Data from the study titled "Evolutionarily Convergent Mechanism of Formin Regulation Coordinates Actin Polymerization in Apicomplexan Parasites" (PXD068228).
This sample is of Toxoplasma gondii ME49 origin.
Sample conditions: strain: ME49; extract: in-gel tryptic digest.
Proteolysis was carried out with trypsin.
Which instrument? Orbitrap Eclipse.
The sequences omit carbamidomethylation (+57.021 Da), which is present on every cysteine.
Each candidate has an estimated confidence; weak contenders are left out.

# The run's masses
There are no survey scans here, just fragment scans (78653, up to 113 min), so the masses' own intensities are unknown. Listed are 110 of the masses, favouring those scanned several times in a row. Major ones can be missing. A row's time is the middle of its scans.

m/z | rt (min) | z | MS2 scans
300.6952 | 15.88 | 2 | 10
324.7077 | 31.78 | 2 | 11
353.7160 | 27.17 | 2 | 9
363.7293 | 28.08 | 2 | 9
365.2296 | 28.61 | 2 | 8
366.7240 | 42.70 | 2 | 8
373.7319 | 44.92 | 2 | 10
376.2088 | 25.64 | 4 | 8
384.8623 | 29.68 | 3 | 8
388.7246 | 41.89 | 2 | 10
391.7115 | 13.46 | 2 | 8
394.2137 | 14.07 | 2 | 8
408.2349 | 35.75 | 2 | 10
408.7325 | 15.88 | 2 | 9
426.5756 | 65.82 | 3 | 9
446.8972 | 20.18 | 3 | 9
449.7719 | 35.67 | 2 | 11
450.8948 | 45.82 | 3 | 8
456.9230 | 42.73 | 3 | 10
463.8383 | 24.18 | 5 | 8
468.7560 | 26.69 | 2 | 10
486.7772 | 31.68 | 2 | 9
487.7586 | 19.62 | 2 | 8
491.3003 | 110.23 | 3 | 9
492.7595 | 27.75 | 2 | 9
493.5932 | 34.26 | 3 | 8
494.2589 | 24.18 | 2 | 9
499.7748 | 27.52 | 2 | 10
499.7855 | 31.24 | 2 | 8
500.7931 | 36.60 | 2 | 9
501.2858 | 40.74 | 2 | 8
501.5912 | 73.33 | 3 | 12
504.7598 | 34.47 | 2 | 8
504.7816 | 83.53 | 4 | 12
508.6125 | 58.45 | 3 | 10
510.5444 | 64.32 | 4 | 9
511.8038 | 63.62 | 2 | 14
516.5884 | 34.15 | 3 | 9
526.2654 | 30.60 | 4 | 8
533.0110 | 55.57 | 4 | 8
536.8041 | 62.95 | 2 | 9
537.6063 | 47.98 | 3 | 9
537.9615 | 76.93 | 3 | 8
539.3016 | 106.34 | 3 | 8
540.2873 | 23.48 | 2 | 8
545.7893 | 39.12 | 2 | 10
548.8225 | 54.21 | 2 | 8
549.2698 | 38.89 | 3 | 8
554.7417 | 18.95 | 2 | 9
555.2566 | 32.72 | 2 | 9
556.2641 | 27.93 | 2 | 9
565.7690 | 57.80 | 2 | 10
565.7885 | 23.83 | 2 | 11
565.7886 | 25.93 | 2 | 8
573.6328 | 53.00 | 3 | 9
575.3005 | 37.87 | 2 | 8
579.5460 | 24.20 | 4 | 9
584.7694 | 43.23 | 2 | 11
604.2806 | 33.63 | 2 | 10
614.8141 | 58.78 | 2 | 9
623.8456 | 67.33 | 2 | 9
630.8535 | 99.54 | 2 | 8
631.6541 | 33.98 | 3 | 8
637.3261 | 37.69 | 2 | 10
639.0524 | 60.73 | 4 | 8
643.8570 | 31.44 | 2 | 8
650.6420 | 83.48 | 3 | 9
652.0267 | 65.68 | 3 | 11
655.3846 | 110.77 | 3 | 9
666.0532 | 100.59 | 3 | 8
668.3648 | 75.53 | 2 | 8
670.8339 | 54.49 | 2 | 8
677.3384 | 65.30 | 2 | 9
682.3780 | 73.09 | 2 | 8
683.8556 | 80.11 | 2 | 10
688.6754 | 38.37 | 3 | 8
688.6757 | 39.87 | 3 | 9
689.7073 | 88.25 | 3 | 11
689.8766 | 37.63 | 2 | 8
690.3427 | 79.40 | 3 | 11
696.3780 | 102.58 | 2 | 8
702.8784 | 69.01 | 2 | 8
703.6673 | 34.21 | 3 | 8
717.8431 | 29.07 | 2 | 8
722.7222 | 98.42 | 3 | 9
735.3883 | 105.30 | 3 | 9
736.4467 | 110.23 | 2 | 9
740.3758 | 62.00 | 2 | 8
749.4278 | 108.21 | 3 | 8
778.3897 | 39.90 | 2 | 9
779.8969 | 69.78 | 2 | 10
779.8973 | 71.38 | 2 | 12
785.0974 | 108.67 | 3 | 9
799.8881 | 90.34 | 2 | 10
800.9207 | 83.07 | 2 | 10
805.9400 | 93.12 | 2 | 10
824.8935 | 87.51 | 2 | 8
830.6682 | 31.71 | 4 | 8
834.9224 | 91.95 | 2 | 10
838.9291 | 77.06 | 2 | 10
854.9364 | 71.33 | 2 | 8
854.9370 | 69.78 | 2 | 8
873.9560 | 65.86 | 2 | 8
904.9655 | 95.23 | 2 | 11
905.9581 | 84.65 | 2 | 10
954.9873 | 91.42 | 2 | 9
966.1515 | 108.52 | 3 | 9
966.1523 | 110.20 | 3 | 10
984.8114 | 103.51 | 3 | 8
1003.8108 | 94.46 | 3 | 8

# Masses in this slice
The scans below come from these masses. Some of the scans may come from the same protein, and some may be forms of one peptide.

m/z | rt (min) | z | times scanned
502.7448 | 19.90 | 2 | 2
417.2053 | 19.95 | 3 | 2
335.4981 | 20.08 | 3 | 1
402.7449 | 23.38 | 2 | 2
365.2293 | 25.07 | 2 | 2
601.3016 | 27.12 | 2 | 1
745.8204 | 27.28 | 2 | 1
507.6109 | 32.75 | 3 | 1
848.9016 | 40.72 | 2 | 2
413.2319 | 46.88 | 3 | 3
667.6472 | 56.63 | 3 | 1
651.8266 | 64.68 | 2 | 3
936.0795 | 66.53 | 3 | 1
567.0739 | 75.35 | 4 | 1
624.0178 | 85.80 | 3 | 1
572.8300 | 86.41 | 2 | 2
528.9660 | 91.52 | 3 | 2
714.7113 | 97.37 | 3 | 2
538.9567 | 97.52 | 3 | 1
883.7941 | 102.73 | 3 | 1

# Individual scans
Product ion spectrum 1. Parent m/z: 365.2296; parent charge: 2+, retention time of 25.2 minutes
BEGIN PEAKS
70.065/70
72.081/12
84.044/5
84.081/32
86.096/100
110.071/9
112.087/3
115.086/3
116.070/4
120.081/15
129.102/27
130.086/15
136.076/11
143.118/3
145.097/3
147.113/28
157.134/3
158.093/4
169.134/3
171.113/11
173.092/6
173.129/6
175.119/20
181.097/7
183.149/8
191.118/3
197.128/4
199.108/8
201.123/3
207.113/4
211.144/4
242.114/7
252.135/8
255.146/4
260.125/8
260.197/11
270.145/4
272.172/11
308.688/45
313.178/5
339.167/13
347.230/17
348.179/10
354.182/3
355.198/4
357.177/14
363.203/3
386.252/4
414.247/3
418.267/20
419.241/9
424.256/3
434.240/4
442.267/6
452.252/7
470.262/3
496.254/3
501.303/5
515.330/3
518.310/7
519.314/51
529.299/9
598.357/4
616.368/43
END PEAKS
Peptide call: LPTASLK
Reliability: 0.99
Peak assignments: immonium P at 70.065, immonium K-NH3 at 84.081, immonium L/I at 86.096, y1-H2O at 129.102, y1-NH3 at 130.086, internal TA-CO at 145.097, y1 at 147.113, internal PT-CO at 171.113, internal TA at 173.092, internal PT-H2O at 181.097, a2 at 183.149, internal PT at 199.108, y4-NH3^2 at 201.123, b2 at 211.144, internal TAS-H2O at 242.114, internal PTA-H2O at 252.135, internal TAS at 260.125, y2 at 260.197, internal PTA at 270.145, y6^2 at 308.688, y3 at 347.230, internal PTAS at 357.177, y4 at 418.267, a5 at 442.267, b5-H2O at 452.252, b5 at 470.262, y5-H2O at 501.303, y5 at 519.314, y6-H2O at 598.357, y6 at 616.368

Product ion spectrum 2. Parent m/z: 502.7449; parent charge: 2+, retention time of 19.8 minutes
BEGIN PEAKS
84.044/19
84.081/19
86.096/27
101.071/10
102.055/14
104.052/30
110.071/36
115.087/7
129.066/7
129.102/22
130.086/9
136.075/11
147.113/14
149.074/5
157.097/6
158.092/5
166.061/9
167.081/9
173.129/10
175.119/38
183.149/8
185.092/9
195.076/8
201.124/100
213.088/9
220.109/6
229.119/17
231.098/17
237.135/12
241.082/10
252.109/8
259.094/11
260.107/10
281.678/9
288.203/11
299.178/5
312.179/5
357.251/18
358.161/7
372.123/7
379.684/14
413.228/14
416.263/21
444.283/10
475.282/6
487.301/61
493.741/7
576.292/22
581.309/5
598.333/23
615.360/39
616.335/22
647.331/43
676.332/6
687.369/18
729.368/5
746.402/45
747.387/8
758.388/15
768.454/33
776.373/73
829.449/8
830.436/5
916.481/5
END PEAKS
Peptide call: DIEAYTHR
Reliability: 0.99
Peak assignments: immonium E-H2O at 84.044, immonium L/I at 86.096, immonium E at 102.055, immonium H at 110.071, immonium Y at 136.075, y1-NH3 at 158.092, y1 at 175.119, a2 at 201.124, b2 at 229.119, y2 at 312.179, b3 at 358.161, y6-H2O^2 at 379.684, y3 at 413.228, parent-H2O^2 at 493.741, y4 at 576.292, y5 at 647.331, y6 at 776.373
Probable second peptide in the scan: HNKIPSAAAGDSPIK, charge 3, m/z 502.61; its peaks: y1 at 147.113, b2 at 252.109, y3 at 357.251, y4 at 444.283, y6 at 616.335, y7 at 687.369, y9 at 829.449, y10 at 916.481

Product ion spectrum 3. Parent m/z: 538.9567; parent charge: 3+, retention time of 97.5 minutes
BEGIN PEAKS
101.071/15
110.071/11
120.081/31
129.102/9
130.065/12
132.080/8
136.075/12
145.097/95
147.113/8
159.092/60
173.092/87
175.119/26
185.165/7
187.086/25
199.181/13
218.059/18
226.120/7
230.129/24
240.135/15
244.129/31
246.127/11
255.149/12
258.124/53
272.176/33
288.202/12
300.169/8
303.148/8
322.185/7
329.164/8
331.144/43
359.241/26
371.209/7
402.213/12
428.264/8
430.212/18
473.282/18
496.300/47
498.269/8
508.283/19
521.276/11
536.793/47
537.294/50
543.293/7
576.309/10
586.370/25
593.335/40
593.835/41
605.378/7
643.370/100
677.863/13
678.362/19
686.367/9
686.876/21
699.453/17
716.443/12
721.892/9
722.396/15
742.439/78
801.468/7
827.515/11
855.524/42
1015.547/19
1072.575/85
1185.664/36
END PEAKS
Peptide call: TAAWLGCLVFHALR
Reliability: 0.99
Peak assignments: immonium H at 110.071, immonium F at 120.081, a2 at 145.097, immonium W at 159.092, b2 at 173.092, y1 at 175.119, internal GC at 218.059, b3-H2O at 226.120, internal AW-CO at 230.129, b3 at 244.129, internal AW at 258.124, internal WL-CO at 272.176, y2 at 288.202, internal WL at 300.169, y5^2 at 322.185, internal AAW at 329.164, internal LGC at 331.144, y3 at 359.241, internal AWL at 371.209, a4 at 402.213, y7^2 at 428.264, b4 at 430.212, y4 at 496.300, y8^2 at 508.283, y9^2 at 536.793, y9^2+i at 537.294, b5 at 543.293, y10^2 at 593.335, y10^2+i at 593.835, y5 at 643.370, y11-NH3^2 at 677.863, y11-NH3^2+i at 678.362, y11^2 at 686.367, y12^2 at 721.892, y12^2+i at 722.396, y6 at 742.439, y7 at 855.524, y8 at 1015.547, y9 at 1072.575, y10 at 1185.664

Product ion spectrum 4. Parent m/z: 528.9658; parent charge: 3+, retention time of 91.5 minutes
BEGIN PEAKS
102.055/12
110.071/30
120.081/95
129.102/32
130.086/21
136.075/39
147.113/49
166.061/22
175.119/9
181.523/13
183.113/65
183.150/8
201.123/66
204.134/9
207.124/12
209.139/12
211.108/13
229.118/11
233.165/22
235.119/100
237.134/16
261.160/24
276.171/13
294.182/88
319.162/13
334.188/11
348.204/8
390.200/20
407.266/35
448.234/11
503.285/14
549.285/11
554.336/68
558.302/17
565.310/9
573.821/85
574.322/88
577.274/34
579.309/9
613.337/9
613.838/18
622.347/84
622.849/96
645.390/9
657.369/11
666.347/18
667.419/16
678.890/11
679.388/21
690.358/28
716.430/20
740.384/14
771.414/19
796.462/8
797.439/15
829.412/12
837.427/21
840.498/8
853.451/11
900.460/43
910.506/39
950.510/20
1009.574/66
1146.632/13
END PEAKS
Peptide call: EVLPHVNELFLFK
Reliability: 0.99
Peak assignments: a1 at 102.055, immonium H at 110.071, immonium F at 120.081, y1-H2O at 129.102, y1-NH3 at 130.086, y1 at 147.113, a2 at 201.123, y3^2 at 204.134, internal PH-CO at 207.124, internal HV-CO at 209.139, b2-H2O at 211.108, b2 at 229.118, internal LF-CO at 233.165, internal PH at 235.119, internal HV at 237.134, internal LF at 261.160, y2-H2O at 276.171, y2 at 294.182, internal PHV at 334.188, internal LPH at 348.204, internal ELF at 390.200, y3 at 407.266, internal PHVN at 448.234, internal ELFL at 503.285, y4 at 554.336, b5-H2O at 558.302, y9-NH3^2 at 565.310, y9^2 at 573.821, y9^2+i at 574.322, internal PHVNE at 577.274, y10-H2O^2 at 613.337, y10-NH3^2 at 613.838, y10^2 at 622.347, y10^2+i at 622.849, b6-H2O at 657.369, y5 at 667.419, y11^2 at 678.890, internal PHVNEL at 690.358, b7-H2O at 771.414, y6 at 796.462, b8-H2O at 900.460, y7 at 910.506, y8 at 1009.574, y9 at 1146.632

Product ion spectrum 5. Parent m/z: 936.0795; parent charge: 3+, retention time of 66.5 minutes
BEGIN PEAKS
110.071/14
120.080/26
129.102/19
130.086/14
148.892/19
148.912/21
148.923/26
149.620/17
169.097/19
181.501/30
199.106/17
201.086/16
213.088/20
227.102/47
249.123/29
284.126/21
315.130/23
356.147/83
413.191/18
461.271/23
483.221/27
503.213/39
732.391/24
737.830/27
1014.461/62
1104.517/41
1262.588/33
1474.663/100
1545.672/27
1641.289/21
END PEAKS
Peptide call: EFPEEFPAAGADAPDASGDAEAAEEGKK
Reliability: 0.90
Peak assignments: immonium F at 120.080, y1-H2O at 129.102, y1-NH3 at 130.086, internal PA at 169.097, internal PE-CO at 199.106, internal AE at 201.086, internal PD at 213.088, internal PE at 227.102, a2 at 249.123, internal DAP at 284.126, internal AGAD at 315.130, internal PEE at 356.147, y4 at 461.271, internal PAAGAD at 483.221, b4 at 503.213, y7 at 732.391, y15^2 at 737.830, y22^2 at 1014.461, y11 at 1104.517, y13 at 1262.588, y15 at 1474.663

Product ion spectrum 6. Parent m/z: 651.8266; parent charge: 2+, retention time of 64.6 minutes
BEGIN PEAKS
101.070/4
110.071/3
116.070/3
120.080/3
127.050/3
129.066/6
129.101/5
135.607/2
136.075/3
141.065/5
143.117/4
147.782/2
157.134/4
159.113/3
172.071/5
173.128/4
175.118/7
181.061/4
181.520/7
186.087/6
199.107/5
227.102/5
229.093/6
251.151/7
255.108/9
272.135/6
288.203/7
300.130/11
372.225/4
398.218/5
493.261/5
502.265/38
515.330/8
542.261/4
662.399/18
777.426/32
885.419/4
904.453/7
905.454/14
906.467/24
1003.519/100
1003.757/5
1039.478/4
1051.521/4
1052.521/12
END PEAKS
Peptide call: AGGNPEDFNILR
Reliability: 0.99
Peak assignments: a2 at 101.070, immonium F at 120.080, b2 at 129.066, internal GN at 172.071, y1 at 175.118, b3 at 186.087, internal PE-CO at 199.107, internal PE at 227.102, internal GGN at 229.093, a4 at 272.135, y2 at 288.203, b4 at 300.130, y8-H2O^2 at 493.261, y8^2 at 502.265, y4 at 515.330, y5 at 662.399, y6 at 777.426, y7 at 906.467, y8 at 1003.519

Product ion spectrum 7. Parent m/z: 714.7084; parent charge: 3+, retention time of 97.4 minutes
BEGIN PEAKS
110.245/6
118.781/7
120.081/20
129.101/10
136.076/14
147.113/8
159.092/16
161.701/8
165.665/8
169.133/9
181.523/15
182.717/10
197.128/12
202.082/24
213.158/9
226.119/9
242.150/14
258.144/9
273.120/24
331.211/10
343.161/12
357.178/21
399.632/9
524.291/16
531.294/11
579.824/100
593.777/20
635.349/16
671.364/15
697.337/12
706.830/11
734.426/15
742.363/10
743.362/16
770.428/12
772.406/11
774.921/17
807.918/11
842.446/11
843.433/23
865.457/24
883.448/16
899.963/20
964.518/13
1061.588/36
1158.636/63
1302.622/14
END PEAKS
Peptide call: LQDVLENATPPVMVFVNQK
Reliability: 0.90
Peak assignments: immonium F at 120.081, y1-H2O at 129.101, y1 at 147.113, internal PV-CO at 169.133, internal PV at 197.128, internal VL at 213.158, b2 at 242.150, y2-NH3 at 258.144, internal QDV at 343.161, b3 at 357.178, internal PPVMV at 524.291, y9^2 at 531.294, y10^2 at 579.824, y5 at 635.349, internal PPVMVF at 671.364, y6 at 734.426, y7 at 865.457, b8 at 883.448, y8 at 964.518, y9 at 1061.588, y10 at 1158.636

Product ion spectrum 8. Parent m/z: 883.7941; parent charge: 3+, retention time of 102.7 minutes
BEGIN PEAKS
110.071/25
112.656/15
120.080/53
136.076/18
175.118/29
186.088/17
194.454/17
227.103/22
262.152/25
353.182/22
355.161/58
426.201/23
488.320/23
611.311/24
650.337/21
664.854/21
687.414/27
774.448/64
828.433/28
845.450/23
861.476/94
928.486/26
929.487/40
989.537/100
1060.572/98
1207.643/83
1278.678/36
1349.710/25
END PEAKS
Peptide call: NAGQTFLLTPEQAAFAQSSAQILSR
Reliability: 0.99
Peak assignments: immonium F at 120.080, y1 at 175.118, b2 at 186.088, internal PE at 227.103, y2 at 262.152, internal PEQ at 355.161, internal PEQA at 426.201, y4 at 488.320, y6 at 687.414, y7 at 774.448, b8-NH3 at 828.433, b8 at 845.450, y8 at 861.476, b9-H2O at 928.486, y9 at 989.537, y10 at 1060.572, y11 at 1207.643, y12 at 1278.678, y13 at 1349.710

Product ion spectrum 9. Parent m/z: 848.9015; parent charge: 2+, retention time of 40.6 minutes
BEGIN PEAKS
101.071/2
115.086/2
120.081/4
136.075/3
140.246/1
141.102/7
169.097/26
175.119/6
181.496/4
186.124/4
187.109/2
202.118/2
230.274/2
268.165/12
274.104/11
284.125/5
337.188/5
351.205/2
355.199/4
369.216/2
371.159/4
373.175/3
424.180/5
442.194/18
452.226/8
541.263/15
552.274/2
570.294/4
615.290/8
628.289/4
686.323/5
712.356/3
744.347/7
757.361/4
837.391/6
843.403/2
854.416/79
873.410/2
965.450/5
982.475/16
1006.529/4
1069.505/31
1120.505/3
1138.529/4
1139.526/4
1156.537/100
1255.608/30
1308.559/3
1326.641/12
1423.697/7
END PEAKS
Peptide call: TGDPAVSSQPAAYGGYR
Reliability: 0.99
Peak assignments: immonium Q at 101.071, immonium Y at 136.075, internal PA-CO at 141.102, internal PA at 169.097, y1 at 175.119, internal VS at 187.109, internal PAV at 268.165, b3 at 274.104, internal DPA at 284.125, internal PAVS at 355.199, b4 at 371.159, b5-H2O at 424.180, b5 at 442.194, y4 at 452.226, b6 at 541.263, y5 at 615.290, b7 at 628.289, y6 at 686.323, y14^2 at 712.356, y7 at 757.361, y8-NH3 at 837.391, y8 at 854.416, y9-NH3 at 965.450, y9 at 982.475, y10 at 1069.505, y11-H2O at 1138.529, y11-H2O+i at 1139.526, y11 at 1156.537, y12 at 1255.608, y13 at 1326.641, y14 at 1423.697

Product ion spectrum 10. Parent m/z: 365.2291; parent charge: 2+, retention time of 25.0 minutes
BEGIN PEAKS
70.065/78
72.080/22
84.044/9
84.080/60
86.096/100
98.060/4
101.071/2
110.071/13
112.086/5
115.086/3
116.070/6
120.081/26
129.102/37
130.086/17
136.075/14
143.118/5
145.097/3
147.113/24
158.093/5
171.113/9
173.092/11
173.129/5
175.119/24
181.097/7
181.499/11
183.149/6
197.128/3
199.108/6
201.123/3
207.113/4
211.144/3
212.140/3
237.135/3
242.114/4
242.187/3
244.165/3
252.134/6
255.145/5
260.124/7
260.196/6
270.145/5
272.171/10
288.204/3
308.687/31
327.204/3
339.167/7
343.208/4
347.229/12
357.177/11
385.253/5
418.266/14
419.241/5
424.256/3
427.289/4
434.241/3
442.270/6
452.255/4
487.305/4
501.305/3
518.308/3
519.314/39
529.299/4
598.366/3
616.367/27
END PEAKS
The same precursor as scan 1 and at about the same time. Recurring here: scan 1's b2, y1, y2, y3, y4, y5, y6 and y6^2.
Peptide call: LPTASLK
Reliability: 0.99
Peak assignments: immonium P at 70.065, immonium K-NH3 at 84.080, immonium L/I at 86.096, y1-H2O at 129.102, y1-NH3 at 130.086, internal TA-CO at 145.097, y1 at 147.113, internal PT-CO at 171.113, internal TA at 173.092, internal PT-H2O at 181.097, a2 at 183.149, internal PT at 199.108, y4-NH3^2 at 201.123, b2 at 211.144, internal TAS-H2O at 242.114, y2-H2O at 242.187, internal PTA-H2O at 252.134, internal TAS at 260.124, y2 at 260.196, internal PTA at 270.145, y6^2 at 308.687, y3 at 347.229, internal PTAS at 357.177, y4 at 418.266, b5-H2O at 452.255, y5-H2O at 501.305, y5 at 519.314, y6 at 616.367

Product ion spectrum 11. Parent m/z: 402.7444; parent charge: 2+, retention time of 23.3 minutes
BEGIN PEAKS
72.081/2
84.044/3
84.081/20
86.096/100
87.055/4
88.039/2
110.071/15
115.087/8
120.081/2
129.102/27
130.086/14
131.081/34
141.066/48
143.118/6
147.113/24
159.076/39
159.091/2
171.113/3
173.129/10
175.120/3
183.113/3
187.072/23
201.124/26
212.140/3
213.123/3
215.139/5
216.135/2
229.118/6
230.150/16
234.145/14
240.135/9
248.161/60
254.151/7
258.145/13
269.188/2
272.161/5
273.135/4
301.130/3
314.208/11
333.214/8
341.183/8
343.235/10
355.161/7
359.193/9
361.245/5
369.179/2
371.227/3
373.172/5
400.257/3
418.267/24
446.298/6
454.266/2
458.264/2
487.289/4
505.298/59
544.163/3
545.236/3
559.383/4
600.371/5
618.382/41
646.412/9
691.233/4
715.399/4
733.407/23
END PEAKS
Peptide call: SASLLVSK
Reliability: 0.99
Peak assignments: immonium V at 72.081, immonium K-NH3 at 84.081, immonium L/I at 86.096, y1-H2O at 129.102, y1-NH3 at 130.086, a2 at 131.081, b2-H2O at 141.066, y1 at 147.113, b2 at 159.076, y4-NH3^2 at 215.139, y2-H2O at 216.135, y2 at 234.145, internal ASL-H2O at 254.151, internal ASL at 272.161, internal SLL at 314.208, y3 at 333.214, b4-H2O at 341.183, b4 at 359.193, y4 at 446.298, b5-H2O at 454.266, y5 at 559.383, y6 at 646.412
Probable second peptide in the scan: ADLSGITK, charge 2, m/z 402.73; its peaks: b2 at 187.072, y2 at 248.161, y3 at 361.245, y4 at 418.267, y5 at 505.298, y6 at 618.382, y7 at 733.407

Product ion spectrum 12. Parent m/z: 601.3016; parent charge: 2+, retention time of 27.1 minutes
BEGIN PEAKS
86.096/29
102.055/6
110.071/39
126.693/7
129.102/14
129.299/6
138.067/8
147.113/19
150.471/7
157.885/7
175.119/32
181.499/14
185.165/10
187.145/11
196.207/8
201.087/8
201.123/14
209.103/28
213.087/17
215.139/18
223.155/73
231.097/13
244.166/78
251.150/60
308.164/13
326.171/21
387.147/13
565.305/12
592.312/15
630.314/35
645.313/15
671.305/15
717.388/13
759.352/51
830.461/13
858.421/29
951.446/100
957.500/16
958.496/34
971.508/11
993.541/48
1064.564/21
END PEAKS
Peptide call: ETLVEGEAEPK
Reliability: 0.99
Peak assignments: immonium L/I at 86.096, a1 at 102.055, y1-H2O at 129.102, y1 at 147.113, b2-H2O at 213.087, b2 at 231.097, y2 at 244.166, b3-H2O at 326.171, y6 at 630.314, y7 at 759.352, y8 at 858.421, y9 at 971.508

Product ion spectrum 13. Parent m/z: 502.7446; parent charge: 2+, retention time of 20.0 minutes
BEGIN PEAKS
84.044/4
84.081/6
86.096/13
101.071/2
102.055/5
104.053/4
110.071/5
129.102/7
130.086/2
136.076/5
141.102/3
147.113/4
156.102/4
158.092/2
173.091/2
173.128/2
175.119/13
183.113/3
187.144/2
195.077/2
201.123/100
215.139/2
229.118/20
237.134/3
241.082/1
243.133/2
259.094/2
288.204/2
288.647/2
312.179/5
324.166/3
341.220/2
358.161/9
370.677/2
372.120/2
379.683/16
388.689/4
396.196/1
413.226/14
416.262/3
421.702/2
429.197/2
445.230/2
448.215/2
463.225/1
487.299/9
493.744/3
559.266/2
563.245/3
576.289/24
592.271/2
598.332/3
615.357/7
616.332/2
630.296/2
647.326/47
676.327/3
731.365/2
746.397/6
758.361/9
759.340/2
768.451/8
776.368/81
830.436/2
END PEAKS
The same precursor as scan 2 and at about the same time. The peaks in common include that scan's b2, b3, y1, y2, y3, y4, y5 and y6.
Peptide call: DIEAYTHR
Reliability: 0.99
Peak assignments: immonium E-H2O at 84.044, immonium L/I at 86.096, immonium E at 102.055, immonium H at 110.071, immonium Y at 136.076, y1-NH3 at 158.092, y1 at 175.119, a2 at 201.123, internal IE-CO at 215.139, b2 at 229.118, internal IE at 243.133, y4^2 at 288.647, y2 at 312.179, y5^2 at 324.166, b3 at 358.161, y6-H2O^2 at 379.683, y6^2 at 388.689, y3-NH3 at 396.196, y3 at 413.226, b4 at 429.197, y7^2 at 445.230, parent-H2O^2 at 493.744, y4-NH3 at 559.266, y4 at 576.289, y5-NH3 at 630.296, y5 at 647.326, y6-H2O at 758.361, y6-NH3 at 759.340, y6 at 776.368

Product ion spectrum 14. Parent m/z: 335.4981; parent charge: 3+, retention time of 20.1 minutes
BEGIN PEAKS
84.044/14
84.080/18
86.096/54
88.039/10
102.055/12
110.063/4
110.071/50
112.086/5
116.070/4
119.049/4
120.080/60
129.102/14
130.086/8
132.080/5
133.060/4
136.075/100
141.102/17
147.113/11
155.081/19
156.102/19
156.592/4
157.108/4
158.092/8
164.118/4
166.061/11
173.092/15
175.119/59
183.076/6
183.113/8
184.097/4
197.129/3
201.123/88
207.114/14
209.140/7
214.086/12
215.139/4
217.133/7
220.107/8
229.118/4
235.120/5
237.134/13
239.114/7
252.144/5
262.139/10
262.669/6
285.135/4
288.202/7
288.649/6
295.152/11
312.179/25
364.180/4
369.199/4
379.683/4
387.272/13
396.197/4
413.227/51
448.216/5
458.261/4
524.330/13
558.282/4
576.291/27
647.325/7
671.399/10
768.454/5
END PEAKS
Same neutral mass as scan 13, at another charge and at about the same time. Recurring here: scan 13's b2, y1, y2, y3, y4, y4^2 and y5.
Peptide call: DIEAYTHR
Reliability: 0.99
Peak assignments: immonium E-H2O at 84.044, immonium L/I at 86.096, a1 at 88.039, immonium E at 102.055, immonium H at 110.071, immonium R-NH3 at 112.086, immonium Y at 136.075, y2^2 at 156.592, y1-H2O at 157.108, y1-NH3 at 158.092, y1 at 175.119, a2 at 201.123, y3^2 at 207.114, b2 at 229.118, internal TH at 239.114, y4^2 at 288.649, y2-NH3 at 295.152, y2 at 312.179, y6-H2O^2 at 379.683, y3-NH3 at 396.197, y3 at 413.227, y4-H2O at 558.282, y4 at 576.291, y5 at 647.325

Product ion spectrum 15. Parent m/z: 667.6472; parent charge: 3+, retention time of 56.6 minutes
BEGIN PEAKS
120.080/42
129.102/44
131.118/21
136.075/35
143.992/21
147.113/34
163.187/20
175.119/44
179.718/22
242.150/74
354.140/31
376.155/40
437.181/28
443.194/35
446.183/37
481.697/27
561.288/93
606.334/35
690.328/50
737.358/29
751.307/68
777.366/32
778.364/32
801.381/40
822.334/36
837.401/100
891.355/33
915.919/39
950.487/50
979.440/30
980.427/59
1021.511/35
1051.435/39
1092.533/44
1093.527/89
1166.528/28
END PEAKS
Peptide call: HESPENGASAALFEGVEEK
Reliability: 0.99
Peak assignments: immonium F at 120.080, y1-H2O at 129.102, y1 at 147.113, b3 at 354.140, b7^2 at 376.155, b9-H2O^2 at 446.183, b10-H2O^2 at 481.697, y5 at 561.288, y6 at 690.328, b7 at 751.307, b8 at 822.334, y7 at 837.401, b9-H2O at 891.355, y8 at 950.487, y9 at 1021.511, b11 at 1051.435

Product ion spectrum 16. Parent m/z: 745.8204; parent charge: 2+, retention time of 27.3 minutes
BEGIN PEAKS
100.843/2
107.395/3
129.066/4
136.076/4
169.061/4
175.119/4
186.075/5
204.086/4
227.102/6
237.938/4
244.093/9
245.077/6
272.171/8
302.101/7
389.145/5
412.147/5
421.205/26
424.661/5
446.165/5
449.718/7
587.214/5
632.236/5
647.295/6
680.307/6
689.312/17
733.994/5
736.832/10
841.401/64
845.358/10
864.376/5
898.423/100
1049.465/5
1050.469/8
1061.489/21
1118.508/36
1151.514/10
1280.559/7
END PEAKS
Peptide call: GADEGYGPPCGSAPR
Reliability: 0.99
Peak assignments: b2 at 129.066, immonium Y at 136.076, y1 at 175.119, b3 at 244.093, internal DE at 245.077, y2 at 272.171, internal DEG at 302.101, b5-H2O at 412.147, y8^2 at 421.205, y9^2 at 449.718, b7-H2O at 632.236, y6 at 647.295, y8 at 841.401, y9 at 898.423, y10 at 1061.489, y11 at 1118.508

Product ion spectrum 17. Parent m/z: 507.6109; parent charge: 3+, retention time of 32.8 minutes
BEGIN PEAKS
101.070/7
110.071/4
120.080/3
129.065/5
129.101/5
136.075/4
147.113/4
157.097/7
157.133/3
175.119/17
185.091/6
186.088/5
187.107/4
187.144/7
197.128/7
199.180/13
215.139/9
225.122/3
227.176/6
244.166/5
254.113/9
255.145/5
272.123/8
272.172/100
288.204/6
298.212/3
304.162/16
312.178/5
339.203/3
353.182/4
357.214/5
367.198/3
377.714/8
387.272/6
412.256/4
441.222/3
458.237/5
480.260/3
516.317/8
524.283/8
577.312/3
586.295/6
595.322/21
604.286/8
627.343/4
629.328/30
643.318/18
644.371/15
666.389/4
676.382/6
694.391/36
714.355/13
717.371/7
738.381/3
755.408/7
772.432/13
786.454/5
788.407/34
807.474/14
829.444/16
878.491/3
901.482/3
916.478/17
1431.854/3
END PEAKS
Peptide call: TLTHAAVLAGQADPR
Reliability: 0.99
Peak assignments: immonium Q at 101.070, immonium H at 110.071, internal AG at 129.065, y1 at 175.119, internal GQ at 186.088, a2 at 187.144, b2-H2O at 197.128, b2 at 215.139, y2-NH3 at 255.145, y2 at 272.172, y4 at 458.237, b5 at 524.283, b6-H2O at 577.312, y5 at 586.295, b6 at 595.322, y6 at 643.318, b7-H2O at 676.382, b7 at 694.391, y7 at 714.355, b8 at 807.474

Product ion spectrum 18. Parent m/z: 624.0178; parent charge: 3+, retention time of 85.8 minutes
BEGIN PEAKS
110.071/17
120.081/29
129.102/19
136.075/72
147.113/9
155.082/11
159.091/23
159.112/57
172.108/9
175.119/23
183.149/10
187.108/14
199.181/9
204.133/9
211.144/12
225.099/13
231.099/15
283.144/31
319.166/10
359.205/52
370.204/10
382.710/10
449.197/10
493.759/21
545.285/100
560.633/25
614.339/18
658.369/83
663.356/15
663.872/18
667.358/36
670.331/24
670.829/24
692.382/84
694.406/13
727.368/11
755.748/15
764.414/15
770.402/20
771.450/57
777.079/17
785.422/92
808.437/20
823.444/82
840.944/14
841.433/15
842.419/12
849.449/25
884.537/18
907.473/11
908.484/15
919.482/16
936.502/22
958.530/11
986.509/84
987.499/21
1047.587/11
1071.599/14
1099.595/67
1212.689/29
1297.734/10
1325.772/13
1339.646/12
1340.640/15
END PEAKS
Peptide call: GVVRPNAEYLLLWPSR
Reliability: 0.99
Peak assignments: a2 at 129.102, immonium Y at 136.075, immonium W at 159.091, y1 at 175.119, internal PNA at 283.144, y3 at 359.205, b9^2 at 493.759, y4 at 545.285, y5 at 658.369, b7 at 694.406, y6 at 771.450, b8 at 823.444, y7 at 884.537, b9 at 986.509, a10 at 1071.599, b10 at 1099.595, b11 at 1212.689, b12 at 1325.772

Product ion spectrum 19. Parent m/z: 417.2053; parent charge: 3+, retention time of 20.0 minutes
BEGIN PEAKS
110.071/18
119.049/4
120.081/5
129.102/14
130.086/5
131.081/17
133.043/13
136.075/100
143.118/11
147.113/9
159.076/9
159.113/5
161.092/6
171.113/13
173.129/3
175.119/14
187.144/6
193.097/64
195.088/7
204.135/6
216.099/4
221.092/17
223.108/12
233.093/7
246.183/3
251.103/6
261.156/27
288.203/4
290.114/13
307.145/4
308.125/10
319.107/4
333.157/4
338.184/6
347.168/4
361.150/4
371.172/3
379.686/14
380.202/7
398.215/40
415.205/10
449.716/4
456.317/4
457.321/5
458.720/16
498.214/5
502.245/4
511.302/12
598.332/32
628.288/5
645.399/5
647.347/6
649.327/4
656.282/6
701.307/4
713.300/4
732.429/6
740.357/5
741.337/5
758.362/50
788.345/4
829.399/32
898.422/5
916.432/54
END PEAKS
Peptide call: LGYSACSLHGGK
Reliability: 0.99
Peak assignments: immonium H at 110.071, y1-H2O at 129.102, y1-NH3 at 130.086, y3^2 at 131.081, immonium C(cam) at 133.043, immonium Y at 136.075, a2 at 143.118, y1 at 147.113, internal SA at 159.076, b2 at 171.113, internal GY-CO at 193.097, internal HG at 195.088, y2 at 204.135, internal GY at 221.092, internal YS-CO at 223.108, internal YS-H2O at 233.093, internal YS at 251.103, y3 at 261.156, internal GYS-H2O at 290.114, internal GYS at 308.125, internal SAC at 319.107, internal SLH at 338.184, y7-NH3^2 at 371.172, y7^2 at 379.686, y4-H2O at 380.202, y4 at 398.215, y8^2 at 415.205, y9-H2O^2 at 449.716, y9^2 at 458.720, internal CSLH at 498.214, y5 at 511.302, y6 at 598.332, y7-H2O at 740.357, y7-NH3 at 741.337, y7 at 758.362, y8 at 829.399, y9-H2O at 898.422, y9 at 916.432

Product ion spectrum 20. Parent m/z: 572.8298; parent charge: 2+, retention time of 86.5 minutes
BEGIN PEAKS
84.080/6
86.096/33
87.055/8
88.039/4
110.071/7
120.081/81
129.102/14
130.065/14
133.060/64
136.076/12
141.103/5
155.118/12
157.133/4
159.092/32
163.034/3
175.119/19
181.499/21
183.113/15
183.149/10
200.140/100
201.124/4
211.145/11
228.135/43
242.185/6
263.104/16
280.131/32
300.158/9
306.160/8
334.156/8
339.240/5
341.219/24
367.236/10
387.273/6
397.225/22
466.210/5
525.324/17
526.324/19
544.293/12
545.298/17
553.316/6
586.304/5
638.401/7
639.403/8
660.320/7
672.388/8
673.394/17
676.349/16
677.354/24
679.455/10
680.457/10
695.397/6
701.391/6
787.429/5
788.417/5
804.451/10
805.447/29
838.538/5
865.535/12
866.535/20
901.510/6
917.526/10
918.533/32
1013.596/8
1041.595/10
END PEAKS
Peptide call: NLIKPIWFN
Reliability: 0.99
Peak assignments: immonium K-NH3 at 84.080, immonium L/I at 86.096, a1 at 87.055, immonium F at 120.081, y1 at 133.060, immonium W at 159.092, internal PI-CO at 183.149, a2 at 200.140, internal PI at 211.145, b2 at 228.135, internal IK at 242.185, y2-NH3 at 263.104, y2 at 280.131, internal WF-CO at 306.160, internal WF at 334.156, internal IKP at 339.240, b3 at 341.219, internal PIW at 397.225, y3 at 466.210, internal KPIW at 525.324, internal PIWF at 544.293, y5 at 676.349, b6 at 679.455, y6 at 804.451, b7 at 865.535, y7 at 917.526, y8-NH3 at 1013.596

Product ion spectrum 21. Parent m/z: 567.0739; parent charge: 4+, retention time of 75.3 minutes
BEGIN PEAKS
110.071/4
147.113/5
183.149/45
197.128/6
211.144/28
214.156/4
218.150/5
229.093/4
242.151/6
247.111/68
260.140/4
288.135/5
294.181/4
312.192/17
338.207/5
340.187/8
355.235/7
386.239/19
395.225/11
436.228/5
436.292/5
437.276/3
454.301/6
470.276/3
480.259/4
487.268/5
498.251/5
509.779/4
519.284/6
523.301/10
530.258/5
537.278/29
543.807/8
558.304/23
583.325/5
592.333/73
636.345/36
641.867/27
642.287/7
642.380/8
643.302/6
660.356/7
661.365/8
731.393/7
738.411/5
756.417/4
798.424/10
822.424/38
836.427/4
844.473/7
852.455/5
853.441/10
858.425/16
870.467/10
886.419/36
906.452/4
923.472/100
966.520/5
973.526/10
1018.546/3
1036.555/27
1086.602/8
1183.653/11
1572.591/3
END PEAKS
Peptide call: QLLVSTNNIVPLELAHHPAAK
Reliability: 0.99
Peak assignments: immonium H at 110.071, y1 at 147.113, a2 at 214.156, y2 at 218.150, b2 at 242.151, b3-NH3 at 338.207, internal PLE at 340.187, b3 at 355.235, y4 at 386.239, y11^3 at 395.225, b4-H2O at 436.292, b4-NH3 at 437.276, b4 at 454.301, y9^2 at 487.268, y5 at 523.301, y10^2 at 543.807, y11-H2O^2 at 583.325, y11^2 at 592.333, y12^2 at 641.867, b6 at 642.380, y6 at 660.356, internal PLELAH at 661.365, y7 at 731.393, b7-H2O at 738.411, b7 at 756.417, y8 at 844.473, b8-H2O at 852.455, b8-NH3 at 853.441, b8 at 870.467, b9-NH3 at 966.520, y9 at 973.526, y10 at 1086.602, y11 at 1183.653

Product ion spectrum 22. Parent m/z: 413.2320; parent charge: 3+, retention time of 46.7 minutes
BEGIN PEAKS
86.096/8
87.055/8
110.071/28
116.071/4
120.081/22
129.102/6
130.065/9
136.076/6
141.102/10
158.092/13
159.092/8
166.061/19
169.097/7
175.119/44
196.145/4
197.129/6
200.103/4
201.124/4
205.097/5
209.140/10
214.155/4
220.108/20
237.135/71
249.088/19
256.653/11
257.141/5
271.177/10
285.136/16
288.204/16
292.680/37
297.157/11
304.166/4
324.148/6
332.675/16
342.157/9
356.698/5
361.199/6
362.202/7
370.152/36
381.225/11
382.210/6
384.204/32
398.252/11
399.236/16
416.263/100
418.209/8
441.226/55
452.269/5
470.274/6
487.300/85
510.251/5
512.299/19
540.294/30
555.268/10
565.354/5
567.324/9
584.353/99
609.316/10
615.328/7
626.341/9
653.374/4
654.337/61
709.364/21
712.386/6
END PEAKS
Peptide call: VHFGVNPAQLR
Reliability: 0.99
Peak assignments: immonium L/I at 86.096, immonium N at 87.055, immonium H at 110.071, immonium F at 120.081, internal PA-CO at 141.102, y1-NH3 at 158.092, internal PA at 169.097, y1 at 175.119, internal AQ at 200.103, internal FG at 205.097, a2 at 209.140, b2 at 237.135, internal HF-CO at 257.141, y2-NH3 at 271.177, internal HF at 285.136, y2 at 288.204, y5^2 at 292.680, internal PAQ at 297.157, internal FGV at 304.166, internal HFG at 342.157, internal VNPA at 382.210, b3 at 384.204, y3-H2O at 398.252, y7^2 at 399.236, y3 at 416.263, internal FGVN at 418.209, b4 at 441.226, y4-NH3 at 470.274, y4 at 487.300, a5 at 512.299, b5 at 540.294, y5-NH3 at 567.324, y5 at 584.353, a6 at 626.341, b6 at 654.337

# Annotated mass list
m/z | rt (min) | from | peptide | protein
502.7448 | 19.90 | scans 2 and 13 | DIEAYTHR | RNA helicase (S8GUE5)
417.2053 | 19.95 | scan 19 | LGYSACSLHGGK | RNA helicase (S8GUE5)
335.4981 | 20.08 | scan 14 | DIEAYTHR | RNA helicase (S8GUE5)
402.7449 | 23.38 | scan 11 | SASLLVSK | Uncharacterized protein (A0A125YMQ2)
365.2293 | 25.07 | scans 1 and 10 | LPTASLK | Uncharacterized protein (A0A125YMQ2)
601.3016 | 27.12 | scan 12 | ETLVEGEAEPK | Uncharacterized protein (A0A125YMQ2)
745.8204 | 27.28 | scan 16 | GADEGYGPPCGSAPR | Uncharacterized protein (A0A125YMQ2)
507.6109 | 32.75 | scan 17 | TLTHAAVLAGQADPR | Utp11 (S8F4T2)
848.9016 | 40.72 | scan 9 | TGDPAVSSQPAAYGGYR | Uncharacterized protein (A0A125YMQ2)
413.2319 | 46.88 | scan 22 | VHFGVNPAQLR | Uncharacterized protein (A0A125YMQ2)
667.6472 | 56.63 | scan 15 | HESPENGASAALFEGVEEK | Uncharacterized protein (A0A125YMQ2)
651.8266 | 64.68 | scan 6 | AGGNPEDFNILR | Uncharacterized protein (A0A125YMQ2)
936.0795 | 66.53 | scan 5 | EFPEEFPAAGADAPDASGDAEAAEEGKK | Uncharacterized protein (A0A125YMQ2)
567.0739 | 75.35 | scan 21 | QLLVSTNNIVPLELAHHPAAK | RNA helicase (S8GUE5)
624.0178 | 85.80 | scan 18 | GVVRPNAEYLLLWPSR | Uncharacterized protein (A0A125YMQ2)
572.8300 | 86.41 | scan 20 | NLIKPIWFN | RNA helicase (S8GUE5)
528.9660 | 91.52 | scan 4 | EVLPHVNELFLFK | Uncharacterized protein (A0A125YMQ2)
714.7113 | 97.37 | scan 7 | LQDVLENATPPVMVFVNQK | RNA helicase (S8GUE5)
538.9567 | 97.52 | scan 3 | TAAWLGCLVFHALR | Uncharacterized protein (A0A125YMQ2)
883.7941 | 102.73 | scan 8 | NAGQTFLLTPEQAAFAQSSAQILSR | Utp11 (S8F4T2)

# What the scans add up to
- Scans 1, 3, 4, 5, 6, 9, 10, 11, 12, 15, 16, 18 and 22: 12 peptides of Uncharacterized protein (TGME49_320010, A0A125YMQ2). These scans cover residues 57-67, 118-168, 214-224, 270-302, 310-321, 332-344, 350-357, 465-479 and 646-662 of its 964 residues.
- Scans 2, 7, 13, 14, 19, 20 and 21: 5 peptides of RNA helicase (TGME49_298020, S8GUE5). These scans cover residues 998-1016, 1029-1040, 1086-1093, 1123-1143 and 1150-1158 of its 1158 residues.
- Scans 8 and 17: 2 peptides of Utp11 (TGME49_271390, S8F4T2). These scans cover residues 85-109 and 151-165 of its 348 residues.